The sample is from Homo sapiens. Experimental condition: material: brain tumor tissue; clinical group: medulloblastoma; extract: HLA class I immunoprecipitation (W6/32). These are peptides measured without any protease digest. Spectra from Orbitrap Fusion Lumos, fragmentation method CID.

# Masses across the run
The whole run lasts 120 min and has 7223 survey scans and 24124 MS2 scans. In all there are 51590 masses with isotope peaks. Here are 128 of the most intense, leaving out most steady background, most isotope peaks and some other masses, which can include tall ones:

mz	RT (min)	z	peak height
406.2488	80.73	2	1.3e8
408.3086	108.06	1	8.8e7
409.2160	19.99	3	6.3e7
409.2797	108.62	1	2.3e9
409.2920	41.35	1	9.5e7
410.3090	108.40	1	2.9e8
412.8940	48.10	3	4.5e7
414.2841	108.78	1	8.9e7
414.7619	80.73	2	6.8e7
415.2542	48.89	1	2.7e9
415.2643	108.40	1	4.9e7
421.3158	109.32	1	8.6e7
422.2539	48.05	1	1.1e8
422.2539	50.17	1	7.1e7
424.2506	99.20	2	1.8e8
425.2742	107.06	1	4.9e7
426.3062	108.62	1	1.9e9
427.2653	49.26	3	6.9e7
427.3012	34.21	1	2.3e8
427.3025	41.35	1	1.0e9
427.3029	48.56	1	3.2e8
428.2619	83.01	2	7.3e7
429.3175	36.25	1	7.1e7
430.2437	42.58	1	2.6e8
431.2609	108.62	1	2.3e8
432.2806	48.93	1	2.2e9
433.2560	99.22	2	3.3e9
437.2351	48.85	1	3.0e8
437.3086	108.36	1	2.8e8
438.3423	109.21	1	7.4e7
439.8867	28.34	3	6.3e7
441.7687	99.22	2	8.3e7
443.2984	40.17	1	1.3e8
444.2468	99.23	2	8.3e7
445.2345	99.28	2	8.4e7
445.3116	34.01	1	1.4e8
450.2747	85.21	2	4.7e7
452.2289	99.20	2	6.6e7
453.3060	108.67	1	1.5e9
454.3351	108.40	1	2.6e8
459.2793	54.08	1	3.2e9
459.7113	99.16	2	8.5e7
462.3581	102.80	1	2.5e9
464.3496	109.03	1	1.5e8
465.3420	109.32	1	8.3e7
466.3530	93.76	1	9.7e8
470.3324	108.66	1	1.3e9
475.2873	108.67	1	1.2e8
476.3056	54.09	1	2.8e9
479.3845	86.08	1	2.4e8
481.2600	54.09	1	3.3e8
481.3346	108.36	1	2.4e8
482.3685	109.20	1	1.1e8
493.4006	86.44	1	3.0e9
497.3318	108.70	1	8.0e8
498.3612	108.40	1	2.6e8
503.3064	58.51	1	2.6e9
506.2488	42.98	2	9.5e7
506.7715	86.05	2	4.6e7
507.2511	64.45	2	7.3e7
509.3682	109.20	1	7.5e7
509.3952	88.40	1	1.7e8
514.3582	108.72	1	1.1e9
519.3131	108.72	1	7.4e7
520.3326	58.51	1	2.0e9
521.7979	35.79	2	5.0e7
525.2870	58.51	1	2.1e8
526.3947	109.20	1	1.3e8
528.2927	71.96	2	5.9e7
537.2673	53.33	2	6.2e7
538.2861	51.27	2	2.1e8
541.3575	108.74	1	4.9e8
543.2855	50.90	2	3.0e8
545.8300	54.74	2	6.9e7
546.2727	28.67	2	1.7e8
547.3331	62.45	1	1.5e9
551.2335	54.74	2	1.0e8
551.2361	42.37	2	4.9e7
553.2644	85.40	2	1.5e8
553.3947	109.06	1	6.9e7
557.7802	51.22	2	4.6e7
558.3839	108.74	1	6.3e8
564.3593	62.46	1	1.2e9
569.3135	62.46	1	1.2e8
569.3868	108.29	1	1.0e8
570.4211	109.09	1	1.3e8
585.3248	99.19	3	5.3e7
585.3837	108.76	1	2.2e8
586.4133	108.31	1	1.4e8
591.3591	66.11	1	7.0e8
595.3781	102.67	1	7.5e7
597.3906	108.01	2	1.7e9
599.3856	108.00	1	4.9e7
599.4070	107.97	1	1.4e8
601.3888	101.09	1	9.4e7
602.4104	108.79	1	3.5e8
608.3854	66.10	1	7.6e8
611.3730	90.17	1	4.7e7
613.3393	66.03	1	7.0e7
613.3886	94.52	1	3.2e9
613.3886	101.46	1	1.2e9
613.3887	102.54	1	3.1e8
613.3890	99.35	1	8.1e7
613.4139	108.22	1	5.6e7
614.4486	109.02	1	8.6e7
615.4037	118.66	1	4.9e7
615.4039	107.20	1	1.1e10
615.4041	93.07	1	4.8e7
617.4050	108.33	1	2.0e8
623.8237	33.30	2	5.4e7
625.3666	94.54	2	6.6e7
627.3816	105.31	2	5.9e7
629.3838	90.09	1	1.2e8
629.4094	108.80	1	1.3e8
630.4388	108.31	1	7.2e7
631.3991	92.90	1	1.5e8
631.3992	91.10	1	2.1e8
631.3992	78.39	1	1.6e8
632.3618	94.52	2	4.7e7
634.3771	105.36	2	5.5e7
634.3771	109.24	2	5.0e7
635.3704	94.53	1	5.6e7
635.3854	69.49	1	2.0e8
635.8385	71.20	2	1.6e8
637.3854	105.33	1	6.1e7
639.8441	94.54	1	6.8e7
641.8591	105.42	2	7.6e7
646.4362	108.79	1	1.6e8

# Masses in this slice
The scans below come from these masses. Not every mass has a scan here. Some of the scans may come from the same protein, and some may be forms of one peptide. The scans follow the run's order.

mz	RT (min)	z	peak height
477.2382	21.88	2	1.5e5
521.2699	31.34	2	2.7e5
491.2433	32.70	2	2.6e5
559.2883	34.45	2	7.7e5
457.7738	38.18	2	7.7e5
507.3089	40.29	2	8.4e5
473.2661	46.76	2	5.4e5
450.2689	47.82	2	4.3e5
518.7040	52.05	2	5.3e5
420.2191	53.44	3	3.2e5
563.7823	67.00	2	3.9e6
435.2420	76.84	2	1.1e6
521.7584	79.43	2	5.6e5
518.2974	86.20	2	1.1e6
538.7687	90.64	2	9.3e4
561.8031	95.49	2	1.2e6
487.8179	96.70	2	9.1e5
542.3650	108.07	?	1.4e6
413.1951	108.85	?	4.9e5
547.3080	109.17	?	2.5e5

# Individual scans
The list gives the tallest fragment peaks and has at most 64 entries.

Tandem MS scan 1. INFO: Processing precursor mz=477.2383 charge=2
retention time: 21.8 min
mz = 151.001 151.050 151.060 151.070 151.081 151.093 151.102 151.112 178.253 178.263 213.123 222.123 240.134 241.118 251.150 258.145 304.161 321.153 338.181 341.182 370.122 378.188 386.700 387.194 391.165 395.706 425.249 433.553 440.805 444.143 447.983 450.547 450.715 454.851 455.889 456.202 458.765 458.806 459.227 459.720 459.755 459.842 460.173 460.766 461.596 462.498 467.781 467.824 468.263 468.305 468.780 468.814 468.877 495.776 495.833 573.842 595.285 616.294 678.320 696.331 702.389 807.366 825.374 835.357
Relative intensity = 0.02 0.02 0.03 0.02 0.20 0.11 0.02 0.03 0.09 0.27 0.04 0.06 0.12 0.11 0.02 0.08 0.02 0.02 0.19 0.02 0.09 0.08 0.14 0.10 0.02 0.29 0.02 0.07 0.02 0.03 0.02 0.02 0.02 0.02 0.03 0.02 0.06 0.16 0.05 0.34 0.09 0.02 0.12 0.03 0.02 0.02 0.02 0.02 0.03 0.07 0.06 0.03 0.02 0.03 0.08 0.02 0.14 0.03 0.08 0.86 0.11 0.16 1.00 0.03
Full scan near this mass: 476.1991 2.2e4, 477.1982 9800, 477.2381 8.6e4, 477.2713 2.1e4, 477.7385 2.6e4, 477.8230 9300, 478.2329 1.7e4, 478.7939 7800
Proposed peptide: KETQERY - fairly high or KEAHETAPA - very low
Peak identities for the leading candidate: 338.181 y2 +RY | 595.285 y4 +QE | 696.331 y5 +T | 825.374 y6 +E | 258.145 b2 +KE | 616.294 b5 +TQE | 386.700 b6^2 +R | 321.153 y2-17 | 678.320 y5-18 | 807.366 y6-18 | 240.134 b2-18 | 241.118 b2-17 | 341.182 b3-18 | 378.188 b6-17^2

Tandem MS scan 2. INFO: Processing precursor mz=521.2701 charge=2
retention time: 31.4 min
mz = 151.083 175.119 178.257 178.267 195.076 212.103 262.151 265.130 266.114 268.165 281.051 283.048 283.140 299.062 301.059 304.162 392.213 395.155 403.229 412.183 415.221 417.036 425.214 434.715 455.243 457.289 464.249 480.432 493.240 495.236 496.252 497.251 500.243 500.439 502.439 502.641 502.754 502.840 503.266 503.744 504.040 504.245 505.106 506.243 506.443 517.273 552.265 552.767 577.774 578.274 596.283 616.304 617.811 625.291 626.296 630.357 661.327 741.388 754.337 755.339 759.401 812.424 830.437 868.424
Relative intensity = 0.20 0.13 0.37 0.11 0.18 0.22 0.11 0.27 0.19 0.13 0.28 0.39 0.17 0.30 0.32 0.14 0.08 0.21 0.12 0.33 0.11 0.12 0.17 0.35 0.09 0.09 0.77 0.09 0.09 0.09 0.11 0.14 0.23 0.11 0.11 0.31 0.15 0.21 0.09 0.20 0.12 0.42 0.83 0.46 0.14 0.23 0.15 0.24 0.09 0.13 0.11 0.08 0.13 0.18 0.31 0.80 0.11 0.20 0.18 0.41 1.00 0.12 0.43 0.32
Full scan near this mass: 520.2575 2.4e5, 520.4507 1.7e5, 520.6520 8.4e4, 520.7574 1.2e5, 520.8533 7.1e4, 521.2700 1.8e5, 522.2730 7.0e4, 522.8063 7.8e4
Proposed peptide: NPAEINVER - high
From: Serrate RNA effector molecule homolog (SRRT, Q9BXP5)
Peak identities: 175.119 y1 +R | 304.162 y2 +E | 403.229 y3 +V | 517.273 y4 +N | 630.357 y5 +I | 759.401 y6 +E | 830.437 y7 +A | 464.249 y8^2 +P | 212.103 b2 +NP | 283.140 b3 +A | 412.183 b4 +E | 500.243 y4-17 | 741.388 y6-18 | 812.424 y7-18 | 455.243 y8-18^2 | 195.076 b2-17 | 265.130 b3-18 | 266.114 b3-17 | 395.155 b4-17

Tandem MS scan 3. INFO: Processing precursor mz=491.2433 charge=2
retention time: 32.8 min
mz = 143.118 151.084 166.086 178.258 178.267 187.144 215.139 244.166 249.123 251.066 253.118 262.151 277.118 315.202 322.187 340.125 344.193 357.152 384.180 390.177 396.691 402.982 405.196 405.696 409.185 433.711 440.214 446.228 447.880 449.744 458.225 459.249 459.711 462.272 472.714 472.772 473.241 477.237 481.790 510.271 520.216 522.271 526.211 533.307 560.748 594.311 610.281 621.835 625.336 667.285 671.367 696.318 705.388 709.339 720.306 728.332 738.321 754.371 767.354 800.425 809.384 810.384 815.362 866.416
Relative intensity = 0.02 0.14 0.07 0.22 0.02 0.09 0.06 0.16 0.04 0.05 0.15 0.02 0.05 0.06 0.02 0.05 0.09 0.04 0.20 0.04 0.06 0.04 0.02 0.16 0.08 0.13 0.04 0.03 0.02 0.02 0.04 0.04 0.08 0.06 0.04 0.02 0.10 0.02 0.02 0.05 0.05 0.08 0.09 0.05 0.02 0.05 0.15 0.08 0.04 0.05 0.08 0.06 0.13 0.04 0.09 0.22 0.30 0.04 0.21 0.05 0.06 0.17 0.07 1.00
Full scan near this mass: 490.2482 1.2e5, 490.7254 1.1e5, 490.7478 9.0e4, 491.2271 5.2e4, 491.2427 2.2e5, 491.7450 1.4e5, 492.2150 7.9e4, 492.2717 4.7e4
Proposed peptide: GGGGQYFAKP - high
From: Heterogeneous nuclear ribonucleoprotein A1 (HNRNPA1, P09651) (or a close relative)
Peak identities: 244.166 y2 +KP | 315.202 y3 +A | 462.272 y4 +F | 625.336 y5 +Y | 357.152 b5 | 520.216 b6 +Y | 667.285 b7 +F | 738.321 b8 +A | 866.416 b9 +K | 433.711 b9^2 | 340.125 b5-17 | 720.306 b8-18 | 510.271 int. YFAK
Looks chimeric with: AVTDAIM(+15.99)SR/2 at m/z 490.25, with 262.151 y2 | 409.185 y3 | 458.225 b5 | 522.271 y4 | 809.384 y7

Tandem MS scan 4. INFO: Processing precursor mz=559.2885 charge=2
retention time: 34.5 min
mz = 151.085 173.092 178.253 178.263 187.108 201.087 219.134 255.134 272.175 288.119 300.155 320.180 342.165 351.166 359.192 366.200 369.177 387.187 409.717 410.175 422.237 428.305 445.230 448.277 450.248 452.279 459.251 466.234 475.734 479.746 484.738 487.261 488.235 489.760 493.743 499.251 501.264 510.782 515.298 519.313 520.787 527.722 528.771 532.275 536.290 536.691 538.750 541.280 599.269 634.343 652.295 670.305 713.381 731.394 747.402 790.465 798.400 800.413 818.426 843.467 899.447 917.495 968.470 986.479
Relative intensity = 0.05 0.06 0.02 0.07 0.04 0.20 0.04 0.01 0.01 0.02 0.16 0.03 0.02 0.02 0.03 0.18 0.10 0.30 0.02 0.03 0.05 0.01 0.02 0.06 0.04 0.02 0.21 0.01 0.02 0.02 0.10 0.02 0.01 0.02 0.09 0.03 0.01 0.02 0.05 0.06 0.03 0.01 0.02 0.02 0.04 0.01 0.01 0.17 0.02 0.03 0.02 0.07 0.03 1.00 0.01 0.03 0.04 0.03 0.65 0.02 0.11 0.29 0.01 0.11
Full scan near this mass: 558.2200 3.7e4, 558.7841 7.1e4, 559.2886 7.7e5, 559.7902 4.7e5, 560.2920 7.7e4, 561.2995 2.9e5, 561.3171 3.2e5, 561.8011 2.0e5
Proposed peptide: AEVSPDAKTSL - high
From: Very large A-kinase anchor protein (CRYBG3, Q68DQ2)
Peak identities: 219.134 y2 +SL | 320.180 y3 +T | 448.277 y4 +K | 519.313 y5 +A | 634.343 y6 +D | 731.394 y7 +P | 366.200 y7^2 | 818.426 y8 +S | 409.717 y8^2 | 917.495 y9 +V | 459.251 y9^2 | 201.087 b2 +AE | 300.155 b3 +V | 387.187 b4 +S | 599.269 b6 +PD | 670.305 b7 +A | 798.400 b8 +K | 899.447 b9 +T | 986.479 b10 +S | 493.743 b10^2 | 713.381 y7-18 | 800.413 y8-18 | 450.248 y9-18^2 | 369.177 b4-18 | 466.234 b5-18 | 652.295 b7-18 | 968.470 b10-18 | 484.738 b10-18^2 | 173.092 a2 | 359.192 a4 | 187.108 int. VS

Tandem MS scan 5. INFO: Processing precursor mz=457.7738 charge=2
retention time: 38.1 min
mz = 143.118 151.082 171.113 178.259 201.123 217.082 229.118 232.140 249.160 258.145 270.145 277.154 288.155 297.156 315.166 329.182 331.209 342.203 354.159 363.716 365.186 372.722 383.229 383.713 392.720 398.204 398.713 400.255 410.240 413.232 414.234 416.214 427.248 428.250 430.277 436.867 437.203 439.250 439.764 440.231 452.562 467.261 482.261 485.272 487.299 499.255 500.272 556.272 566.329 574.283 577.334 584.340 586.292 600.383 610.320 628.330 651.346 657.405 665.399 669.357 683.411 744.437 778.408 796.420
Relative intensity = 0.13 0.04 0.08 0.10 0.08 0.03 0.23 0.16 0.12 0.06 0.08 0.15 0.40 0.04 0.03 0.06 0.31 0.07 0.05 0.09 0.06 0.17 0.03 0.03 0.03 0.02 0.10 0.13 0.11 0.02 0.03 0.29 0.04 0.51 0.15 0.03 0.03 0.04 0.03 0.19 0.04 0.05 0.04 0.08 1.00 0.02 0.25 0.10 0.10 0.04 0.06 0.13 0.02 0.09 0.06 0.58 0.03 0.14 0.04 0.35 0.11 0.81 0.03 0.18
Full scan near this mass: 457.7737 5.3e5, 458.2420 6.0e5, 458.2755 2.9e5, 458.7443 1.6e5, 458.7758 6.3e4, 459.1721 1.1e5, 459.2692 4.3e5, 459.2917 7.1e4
Proposed peptide: AVSGLGVVGR - high
From: DNA topoisomerase 2-alpha (TOP2A, P11388)
Peak identities: 232.140 y2 +GR | 331.209 y3 +V | 430.277 y4 +V | 487.299 y5 +G | 600.383 y6 +L | 657.405 y7 +G | 744.437 y8 +S | 372.722 y8^2 | 171.113 b2 +AV | 258.145 b3 +S | 315.166 b4 +G | 428.250 b5 +L | 485.272 b6 +G | 584.340 b7 +V | 683.411 b8 +V | 363.716 y8-18^2 | 297.156 b4-18 | 410.240 b5-18 | 467.261 b6-18 | 566.329 b7-18 | 665.399 b8-18 | 143.118 a2 | 400.255 a5
Looks chimeric with: VELGTQPAT/2 at m/z 458.24, with 229.118 b2 | 288.155 y3 | 342.203 b3 | 416.214 y4 | 500.272 b5 | 574.283 y6 | 628.330 b6 | 796.420 b8

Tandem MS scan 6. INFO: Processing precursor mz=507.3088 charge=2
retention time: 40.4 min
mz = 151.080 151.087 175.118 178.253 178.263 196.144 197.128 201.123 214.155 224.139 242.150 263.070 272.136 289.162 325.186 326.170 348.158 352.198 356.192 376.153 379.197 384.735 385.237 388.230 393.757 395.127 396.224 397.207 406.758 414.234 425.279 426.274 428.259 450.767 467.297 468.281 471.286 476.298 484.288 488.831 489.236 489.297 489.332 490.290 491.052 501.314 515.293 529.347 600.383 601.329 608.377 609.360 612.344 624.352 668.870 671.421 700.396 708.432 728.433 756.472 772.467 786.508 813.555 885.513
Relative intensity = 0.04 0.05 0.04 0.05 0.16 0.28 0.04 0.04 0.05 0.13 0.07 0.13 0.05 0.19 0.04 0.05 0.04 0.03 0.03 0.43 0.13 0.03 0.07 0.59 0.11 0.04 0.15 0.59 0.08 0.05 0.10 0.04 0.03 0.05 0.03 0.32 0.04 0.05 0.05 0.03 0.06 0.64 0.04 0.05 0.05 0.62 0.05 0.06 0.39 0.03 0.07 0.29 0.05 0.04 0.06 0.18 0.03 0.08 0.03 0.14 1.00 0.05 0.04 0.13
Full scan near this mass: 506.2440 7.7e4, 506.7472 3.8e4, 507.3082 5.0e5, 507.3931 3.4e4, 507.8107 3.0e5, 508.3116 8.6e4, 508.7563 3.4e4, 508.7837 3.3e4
Proposed peptide: QITAVIVNR - high
From: Electrogenic sodium bicarbonate cotransporter 1 (SLC4A4, Q9Y6R1) (or a close relative)
Peak identities: 175.118 y1 +R | 289.162 y2 +N | 388.230 y3 +V | 501.314 y4 +I | 600.383 y5 +V | 671.421 y6 +A | 772.467 y7 +T | 242.150 b2 +QI | 414.234 b4 +TA | 272.136 y2-17 | 484.288 y4-17 | 224.139 b2-18 | 325.186 b3-18 | 326.170 b3-17 | 396.224 b4-18 | 397.207 b4-17 | 608.377 b6-18 | 609.360 b6-17 | 708.432 b7-17 | 214.155 a2 | 426.274 int. VIVN

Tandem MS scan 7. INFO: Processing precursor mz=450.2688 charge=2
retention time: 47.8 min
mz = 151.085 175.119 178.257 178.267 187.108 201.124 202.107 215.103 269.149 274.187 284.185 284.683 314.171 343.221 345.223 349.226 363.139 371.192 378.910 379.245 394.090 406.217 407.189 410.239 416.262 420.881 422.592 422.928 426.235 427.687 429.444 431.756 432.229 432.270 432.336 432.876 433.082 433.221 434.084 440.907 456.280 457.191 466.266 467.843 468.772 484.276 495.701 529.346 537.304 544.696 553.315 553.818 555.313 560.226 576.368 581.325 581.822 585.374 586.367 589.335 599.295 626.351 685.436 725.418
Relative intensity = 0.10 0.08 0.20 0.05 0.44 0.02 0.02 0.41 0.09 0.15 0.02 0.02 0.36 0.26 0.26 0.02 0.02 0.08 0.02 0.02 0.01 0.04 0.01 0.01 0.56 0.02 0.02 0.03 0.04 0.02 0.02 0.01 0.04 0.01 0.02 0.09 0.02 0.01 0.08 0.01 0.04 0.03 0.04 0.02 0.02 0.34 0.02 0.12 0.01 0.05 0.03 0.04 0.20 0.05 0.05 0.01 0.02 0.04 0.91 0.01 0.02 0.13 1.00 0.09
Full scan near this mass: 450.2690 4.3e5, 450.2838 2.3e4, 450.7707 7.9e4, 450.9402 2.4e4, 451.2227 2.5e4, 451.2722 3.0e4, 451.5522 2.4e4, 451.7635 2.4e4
Proposed peptide: DVVGLAAVR - high
From: Transmembrane protein 104 (TMEM104, Q8NE00)
Peak identities: 175.119 y1 +R | 274.187 y2 +V | 345.223 y3 +A | 416.262 y4 +A | 529.346 y5 +L | 586.367 y6 +G | 685.436 y7 +V | 343.221 y7^2 | 215.103 b2 +DV | 314.171 b3 +V | 371.192 b4 +G | 484.276 b5 +L | 555.313 b6 +A | 626.351 b7 +A | 725.418 b8 +V | 466.266 b5-18 | 537.304 b6-18 | 187.108 a2 | 456.280 a5

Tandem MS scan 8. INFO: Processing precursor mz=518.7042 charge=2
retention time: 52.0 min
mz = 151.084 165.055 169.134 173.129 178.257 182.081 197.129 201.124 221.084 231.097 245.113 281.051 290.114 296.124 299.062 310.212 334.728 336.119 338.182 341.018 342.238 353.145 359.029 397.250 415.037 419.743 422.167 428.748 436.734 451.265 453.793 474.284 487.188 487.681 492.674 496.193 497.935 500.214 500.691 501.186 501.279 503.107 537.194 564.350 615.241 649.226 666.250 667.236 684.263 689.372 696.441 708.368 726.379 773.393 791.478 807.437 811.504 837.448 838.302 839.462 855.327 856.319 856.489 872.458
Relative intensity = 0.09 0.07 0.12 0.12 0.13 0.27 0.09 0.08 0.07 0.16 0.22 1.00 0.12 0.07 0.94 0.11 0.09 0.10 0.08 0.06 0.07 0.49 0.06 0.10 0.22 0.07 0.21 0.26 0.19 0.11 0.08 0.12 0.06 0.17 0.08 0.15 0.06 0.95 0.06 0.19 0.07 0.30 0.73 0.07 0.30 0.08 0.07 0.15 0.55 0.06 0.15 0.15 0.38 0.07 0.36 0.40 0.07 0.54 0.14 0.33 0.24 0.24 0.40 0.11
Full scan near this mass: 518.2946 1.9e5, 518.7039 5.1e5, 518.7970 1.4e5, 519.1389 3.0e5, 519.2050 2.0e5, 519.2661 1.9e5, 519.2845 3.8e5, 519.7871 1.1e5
Proposed peptide: GSYNDFGNY - high
From: Heterogeneous nuclear ribonucleoprotein A1 (HNRNPA1, P09651) (or a close relative)
Peak identities: 182.081 y1 +Y | 296.124 y2 +N | 353.145 y3 +G | 500.214 y4 +F | 615.241 y5 +D | 422.167 b4 | 537.194 b5 +D | 684.263 b6 +F | 855.327 b8 +GN | 336.119 y3-17 | 290.114 b3-18 | 666.250 b6-18 | 667.236 b6-17 | 838.302 b8-17
Looks chimeric with: TVSDAILRY/2 at m/z 519.28, with 201.124 b2 | 338.182 y2 | 451.265 y3 | 564.350 y4 | 837.448 y7 | 856.489 b8

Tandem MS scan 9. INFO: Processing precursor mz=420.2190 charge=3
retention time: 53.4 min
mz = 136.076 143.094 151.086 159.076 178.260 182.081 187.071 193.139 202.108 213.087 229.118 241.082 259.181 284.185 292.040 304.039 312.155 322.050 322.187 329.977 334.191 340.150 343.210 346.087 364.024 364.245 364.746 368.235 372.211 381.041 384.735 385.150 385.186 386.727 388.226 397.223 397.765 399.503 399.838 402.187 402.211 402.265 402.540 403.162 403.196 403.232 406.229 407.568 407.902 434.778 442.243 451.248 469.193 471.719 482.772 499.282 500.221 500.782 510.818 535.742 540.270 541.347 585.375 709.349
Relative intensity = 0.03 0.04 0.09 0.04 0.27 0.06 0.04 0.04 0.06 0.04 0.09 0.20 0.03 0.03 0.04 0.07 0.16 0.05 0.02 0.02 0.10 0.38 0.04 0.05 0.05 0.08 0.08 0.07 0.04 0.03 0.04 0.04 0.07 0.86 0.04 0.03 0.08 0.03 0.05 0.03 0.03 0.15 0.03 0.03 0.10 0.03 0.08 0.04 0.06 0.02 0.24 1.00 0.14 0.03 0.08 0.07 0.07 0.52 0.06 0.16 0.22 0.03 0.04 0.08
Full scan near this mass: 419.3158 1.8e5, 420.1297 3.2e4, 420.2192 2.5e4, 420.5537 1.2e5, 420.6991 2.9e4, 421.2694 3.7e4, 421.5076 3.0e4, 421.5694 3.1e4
Proposed peptide: EEVESLHLRF - high
From: DnaJ homolog subfamily C member 13 (DNAJC13, O75165)
Peak identities: 322.187 y2 +RF | 343.210 y5^2 +LHL | 386.727 y6^2 +S | 451.248 y7^2 +E | 500.782 y8^2 +V | 334.191 y8^3 | 442.243 y7-18^2 | 241.082 b2-18 | 340.150 b3-18 | 469.193 b4-18 | 229.118 int. EV

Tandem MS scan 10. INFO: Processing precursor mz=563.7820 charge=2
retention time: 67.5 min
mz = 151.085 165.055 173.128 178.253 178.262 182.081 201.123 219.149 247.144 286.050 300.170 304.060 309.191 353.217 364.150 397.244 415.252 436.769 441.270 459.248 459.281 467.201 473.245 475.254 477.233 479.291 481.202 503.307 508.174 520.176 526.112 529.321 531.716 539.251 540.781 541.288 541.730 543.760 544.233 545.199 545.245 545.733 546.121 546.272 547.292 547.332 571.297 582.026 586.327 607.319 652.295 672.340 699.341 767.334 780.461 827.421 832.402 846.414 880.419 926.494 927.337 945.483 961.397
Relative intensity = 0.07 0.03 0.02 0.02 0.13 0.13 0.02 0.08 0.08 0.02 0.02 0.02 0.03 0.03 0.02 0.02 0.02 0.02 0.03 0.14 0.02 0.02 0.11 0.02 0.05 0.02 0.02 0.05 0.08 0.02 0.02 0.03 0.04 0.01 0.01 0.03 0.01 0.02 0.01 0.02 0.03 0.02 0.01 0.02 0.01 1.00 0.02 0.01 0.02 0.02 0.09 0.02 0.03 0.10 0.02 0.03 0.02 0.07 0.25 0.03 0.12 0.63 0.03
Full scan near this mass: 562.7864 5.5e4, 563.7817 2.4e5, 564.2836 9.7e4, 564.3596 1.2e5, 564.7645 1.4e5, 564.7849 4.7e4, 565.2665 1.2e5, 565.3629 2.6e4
Proposed peptide: VFLDSHFVY - high
From: M-phase phosphoprotein 8 (MPHOSPH8, Q99549)
Peak identities: 182.081 y1 +Y | 767.334 y6 | 880.419 y7 +L | 247.144 b2 +VF | 475.254 b4 +LD | 699.341 b6 +SH | 846.414 b7 +F | 945.483 b8 +V | 473.245 b8^2 | 219.149 a2

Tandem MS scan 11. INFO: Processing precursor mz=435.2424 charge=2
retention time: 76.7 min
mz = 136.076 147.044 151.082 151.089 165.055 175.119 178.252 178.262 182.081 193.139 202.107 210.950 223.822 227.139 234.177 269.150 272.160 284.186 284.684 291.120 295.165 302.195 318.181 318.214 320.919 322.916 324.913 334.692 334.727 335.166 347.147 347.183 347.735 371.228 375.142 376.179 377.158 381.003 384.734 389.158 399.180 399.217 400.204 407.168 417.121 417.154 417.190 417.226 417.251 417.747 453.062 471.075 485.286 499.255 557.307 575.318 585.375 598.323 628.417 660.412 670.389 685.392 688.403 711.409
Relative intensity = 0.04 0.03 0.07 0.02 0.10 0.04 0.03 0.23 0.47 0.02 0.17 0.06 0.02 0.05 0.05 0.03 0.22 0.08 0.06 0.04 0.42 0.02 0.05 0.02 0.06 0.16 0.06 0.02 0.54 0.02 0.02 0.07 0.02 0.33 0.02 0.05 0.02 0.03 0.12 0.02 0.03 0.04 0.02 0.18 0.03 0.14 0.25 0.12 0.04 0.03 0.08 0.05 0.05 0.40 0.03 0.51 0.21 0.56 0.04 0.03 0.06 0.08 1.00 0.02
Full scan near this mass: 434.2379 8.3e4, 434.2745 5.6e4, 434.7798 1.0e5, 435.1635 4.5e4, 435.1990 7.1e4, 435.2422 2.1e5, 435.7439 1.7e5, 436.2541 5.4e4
Proposed peptide: SAIVGFIY - high
From: Signal peptidase complex subunit 1 (SPCS1, Q9Y6A9)
Peak identities: 182.081 y1 +Y | 295.165 y2 +I | 499.255 y4 +GF | 598.323 y5 +V | 711.409 y6 +I | 272.160 b3 +SAI | 371.228 b4 +V | 575.318 b6 +GF | 688.403 b7 +I | 557.307 b6-18 | 670.389 b7-18 | 660.412 a7 | 318.181 int. GFI | 417.251 int. IVGF | 136.076 imm. Y

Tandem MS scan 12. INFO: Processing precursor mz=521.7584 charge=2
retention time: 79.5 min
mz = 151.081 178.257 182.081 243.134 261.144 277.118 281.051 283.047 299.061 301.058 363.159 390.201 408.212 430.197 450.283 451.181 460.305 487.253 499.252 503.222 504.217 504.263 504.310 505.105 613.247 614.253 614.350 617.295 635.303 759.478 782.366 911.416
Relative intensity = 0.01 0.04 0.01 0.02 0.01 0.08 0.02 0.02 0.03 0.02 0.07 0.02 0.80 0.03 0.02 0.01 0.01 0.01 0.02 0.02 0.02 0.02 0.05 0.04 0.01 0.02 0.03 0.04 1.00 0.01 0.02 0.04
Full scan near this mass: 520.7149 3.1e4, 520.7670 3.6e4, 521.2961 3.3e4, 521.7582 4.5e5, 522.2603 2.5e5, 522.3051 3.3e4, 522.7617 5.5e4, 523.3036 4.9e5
Proposed peptide: AYSEAIFEL - high
From: Up-regulator of cell proliferation (URGCP, Q8TCY9)
Peak identities: 261.144 y2 +EL | 408.212 y3 +F | 451.181 b4 | 635.303 b6 +AI | 782.366 b7 +F | 911.416 b8 +E | 243.134 y2-18 | 390.201 y3-18 | 617.295 b6-18 | 277.118 int. FE

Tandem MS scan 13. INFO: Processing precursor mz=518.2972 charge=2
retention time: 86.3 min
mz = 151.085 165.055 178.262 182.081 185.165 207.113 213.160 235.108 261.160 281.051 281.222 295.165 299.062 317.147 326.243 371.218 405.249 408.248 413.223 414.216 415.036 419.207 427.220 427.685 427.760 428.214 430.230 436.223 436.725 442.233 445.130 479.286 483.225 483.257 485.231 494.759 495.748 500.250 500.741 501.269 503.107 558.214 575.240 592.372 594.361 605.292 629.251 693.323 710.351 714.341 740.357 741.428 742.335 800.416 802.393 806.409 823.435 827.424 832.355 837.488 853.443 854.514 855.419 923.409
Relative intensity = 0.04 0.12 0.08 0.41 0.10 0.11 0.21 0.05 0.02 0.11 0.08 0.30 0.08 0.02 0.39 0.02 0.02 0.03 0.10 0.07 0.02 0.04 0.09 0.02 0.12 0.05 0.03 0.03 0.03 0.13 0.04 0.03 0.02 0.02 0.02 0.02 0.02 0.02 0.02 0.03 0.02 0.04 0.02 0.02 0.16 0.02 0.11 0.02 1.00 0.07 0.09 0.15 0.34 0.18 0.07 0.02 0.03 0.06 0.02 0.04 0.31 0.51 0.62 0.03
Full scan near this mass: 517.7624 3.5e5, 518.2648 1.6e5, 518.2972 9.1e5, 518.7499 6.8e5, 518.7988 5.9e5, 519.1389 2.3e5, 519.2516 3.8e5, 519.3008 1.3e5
Proposed peptide: IVLPGNFLY - high
From: ATPase family gene 2 protein homolog A (AFG2A, Q8NB90)
Peak identities: 182.081 y1 +Y | 295.165 y2 +L | 442.233 y3 +F | 710.351 y6 +PGN | 823.435 y7 +L | 213.160 b2 +IV | 326.243 b3 +L | 594.361 b6 +PGN | 741.428 b7 +F | 854.514 b8 +L | 693.323 y6-17 | 806.409 y7-17 | 837.488 b8-17 | 185.165 a2 | 261.160 int. FL

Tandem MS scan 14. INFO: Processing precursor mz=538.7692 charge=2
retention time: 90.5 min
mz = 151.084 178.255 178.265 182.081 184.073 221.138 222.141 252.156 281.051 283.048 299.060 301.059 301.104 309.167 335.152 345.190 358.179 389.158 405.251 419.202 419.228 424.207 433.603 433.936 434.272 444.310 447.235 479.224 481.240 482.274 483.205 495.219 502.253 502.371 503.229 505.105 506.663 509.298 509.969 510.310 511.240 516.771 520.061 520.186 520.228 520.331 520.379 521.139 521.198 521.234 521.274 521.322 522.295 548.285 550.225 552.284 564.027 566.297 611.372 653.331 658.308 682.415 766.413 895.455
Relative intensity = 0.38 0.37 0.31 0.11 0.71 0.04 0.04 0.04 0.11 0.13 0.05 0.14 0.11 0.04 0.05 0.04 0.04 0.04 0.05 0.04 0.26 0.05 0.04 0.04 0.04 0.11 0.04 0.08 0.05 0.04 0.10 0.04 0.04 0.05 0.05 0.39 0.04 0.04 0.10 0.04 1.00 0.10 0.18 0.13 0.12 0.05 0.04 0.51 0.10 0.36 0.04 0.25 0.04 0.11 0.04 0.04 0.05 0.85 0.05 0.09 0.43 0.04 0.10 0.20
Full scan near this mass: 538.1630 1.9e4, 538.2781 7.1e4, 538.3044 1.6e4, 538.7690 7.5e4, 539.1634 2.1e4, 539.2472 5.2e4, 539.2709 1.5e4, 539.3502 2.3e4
Proposed peptide: GTLFFSLEY - high
From: Synaptotagmin-4 (SYT4, Q9H2B2)
Peak identities: 182.081 y1 +Y | 424.207 y3 +LE | 511.240 y4 +S | 658.308 y5 +F | 419.228 b4 | 566.297 b5 +F | 653.331 b6 +S | 766.413 b7 +L | 895.455 b8 +E | 548.285 b5-18

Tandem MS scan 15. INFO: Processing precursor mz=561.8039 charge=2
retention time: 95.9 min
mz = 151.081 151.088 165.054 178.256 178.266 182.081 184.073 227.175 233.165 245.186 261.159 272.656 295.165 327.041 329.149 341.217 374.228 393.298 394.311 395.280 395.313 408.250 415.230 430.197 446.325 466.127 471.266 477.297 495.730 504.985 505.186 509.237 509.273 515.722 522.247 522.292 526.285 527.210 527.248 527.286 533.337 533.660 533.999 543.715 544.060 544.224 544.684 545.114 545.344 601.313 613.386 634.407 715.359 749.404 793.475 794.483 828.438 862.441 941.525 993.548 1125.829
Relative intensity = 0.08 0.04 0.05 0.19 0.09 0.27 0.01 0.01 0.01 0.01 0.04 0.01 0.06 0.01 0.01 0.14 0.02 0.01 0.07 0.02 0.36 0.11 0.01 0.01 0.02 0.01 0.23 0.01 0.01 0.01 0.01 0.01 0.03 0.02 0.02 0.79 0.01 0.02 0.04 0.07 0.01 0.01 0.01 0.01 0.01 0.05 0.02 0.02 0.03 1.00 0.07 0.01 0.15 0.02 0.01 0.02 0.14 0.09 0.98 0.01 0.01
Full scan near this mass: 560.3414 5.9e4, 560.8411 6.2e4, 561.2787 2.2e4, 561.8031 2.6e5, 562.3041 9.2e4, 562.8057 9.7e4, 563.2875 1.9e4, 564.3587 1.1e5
Proposed peptide: FLPGWNLIY - high
From: ATP-dependent RNA helicase A (DHX9, Q08211)
Peak identities: 182.081 y1 +Y | 295.165 y2 +I | 408.250 y3 +L | 522.292 y4 +N | 862.441 y7 +PGW | 261.159 b2 +FL | 415.230 b4 +PG | 601.313 b5 +W | 715.359 b6 +N | 828.438 b7 +L | 941.525 b8 +I | 233.165 a2 | 227.175 int. LI | 341.217 int. NLI

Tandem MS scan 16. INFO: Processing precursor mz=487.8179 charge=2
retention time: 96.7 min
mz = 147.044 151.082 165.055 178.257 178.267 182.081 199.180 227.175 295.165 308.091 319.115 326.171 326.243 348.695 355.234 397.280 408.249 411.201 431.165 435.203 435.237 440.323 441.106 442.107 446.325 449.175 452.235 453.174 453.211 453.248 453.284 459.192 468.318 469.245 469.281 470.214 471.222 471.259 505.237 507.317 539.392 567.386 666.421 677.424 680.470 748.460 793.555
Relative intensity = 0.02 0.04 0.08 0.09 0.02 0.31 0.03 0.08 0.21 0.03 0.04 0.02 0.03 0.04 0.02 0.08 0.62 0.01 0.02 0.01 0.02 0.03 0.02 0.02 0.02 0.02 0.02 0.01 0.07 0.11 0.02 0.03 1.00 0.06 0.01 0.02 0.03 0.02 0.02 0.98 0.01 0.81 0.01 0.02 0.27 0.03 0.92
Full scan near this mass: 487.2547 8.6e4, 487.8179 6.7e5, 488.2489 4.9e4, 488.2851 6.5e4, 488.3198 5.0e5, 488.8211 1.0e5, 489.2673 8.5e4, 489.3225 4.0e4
Proposed peptide: LLAGLVLLY - high
From: Endothelial cell-selective adhesion molecule (ESAM, Q96AP7)
Peak identities: 182.081 y1 +Y | 295.165 y2 +L | 408.249 y3 +L | 507.317 y4 +V | 677.424 y6 +GL | 748.460 y7 +A | 227.175 b2 +LL | 355.234 b4 +AG | 468.318 b5 +L | 567.386 b6 +V | 680.470 b7 +L | 793.555 b8 +L | 199.180 a2 | 440.323 a5 | 539.392 a6 | 326.243 int. LVL

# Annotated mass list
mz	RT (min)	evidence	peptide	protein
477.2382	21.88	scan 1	KETQERY	-
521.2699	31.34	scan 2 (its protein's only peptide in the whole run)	NPAEINVER	SRRT (rests on one peptide)
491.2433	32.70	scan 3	GGGGQYFAKP	HNRNPA1 (or a close relative)
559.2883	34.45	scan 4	AEVSPDAKTSL	CRYBG3
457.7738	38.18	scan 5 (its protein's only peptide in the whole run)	AVSGLGVVGR	TOP2A (rests on one peptide)
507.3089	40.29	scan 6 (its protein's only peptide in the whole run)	QITAVIVNR	SLC4A4 (or a close relative) (rests on one peptide)
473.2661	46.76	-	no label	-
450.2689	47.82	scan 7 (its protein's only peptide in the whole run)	DVVGLAAVR	TMEM104 (rests on one peptide)
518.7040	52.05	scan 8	GSYNDFGNY	HNRNPA1 (or a close relative)
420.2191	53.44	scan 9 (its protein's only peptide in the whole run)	EEVESLHLRF	DNAJC13 (rests on one peptide)
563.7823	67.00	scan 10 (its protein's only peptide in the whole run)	VFLDSHFVY	MPHOSPH8 (rests on one peptide)
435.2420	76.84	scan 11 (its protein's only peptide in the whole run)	SAIVGFIY	SPCS1 (rests on one peptide)
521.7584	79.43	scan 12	AYSEAIFEL	URGCP
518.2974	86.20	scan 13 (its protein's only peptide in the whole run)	IVLPGNFLY	AFG2A (rests on one peptide)
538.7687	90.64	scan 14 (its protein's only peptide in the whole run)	GTLFFSLEY	SYT4 (rests on one peptide)
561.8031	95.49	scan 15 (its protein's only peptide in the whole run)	FLPGWNLIY	DHX9 (rests on one peptide)
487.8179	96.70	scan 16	LLAGLVLLY	ESAM
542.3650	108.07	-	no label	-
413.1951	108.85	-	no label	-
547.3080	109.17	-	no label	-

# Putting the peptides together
- Scans 3 and 8: 2 peptides of Heterogeneous nuclear ribonucleoprotein A1 (HNRNPA1, P09651). These scans cover residues 310-318 and 342-351 of its 372 residues. Each could also come from a close relative.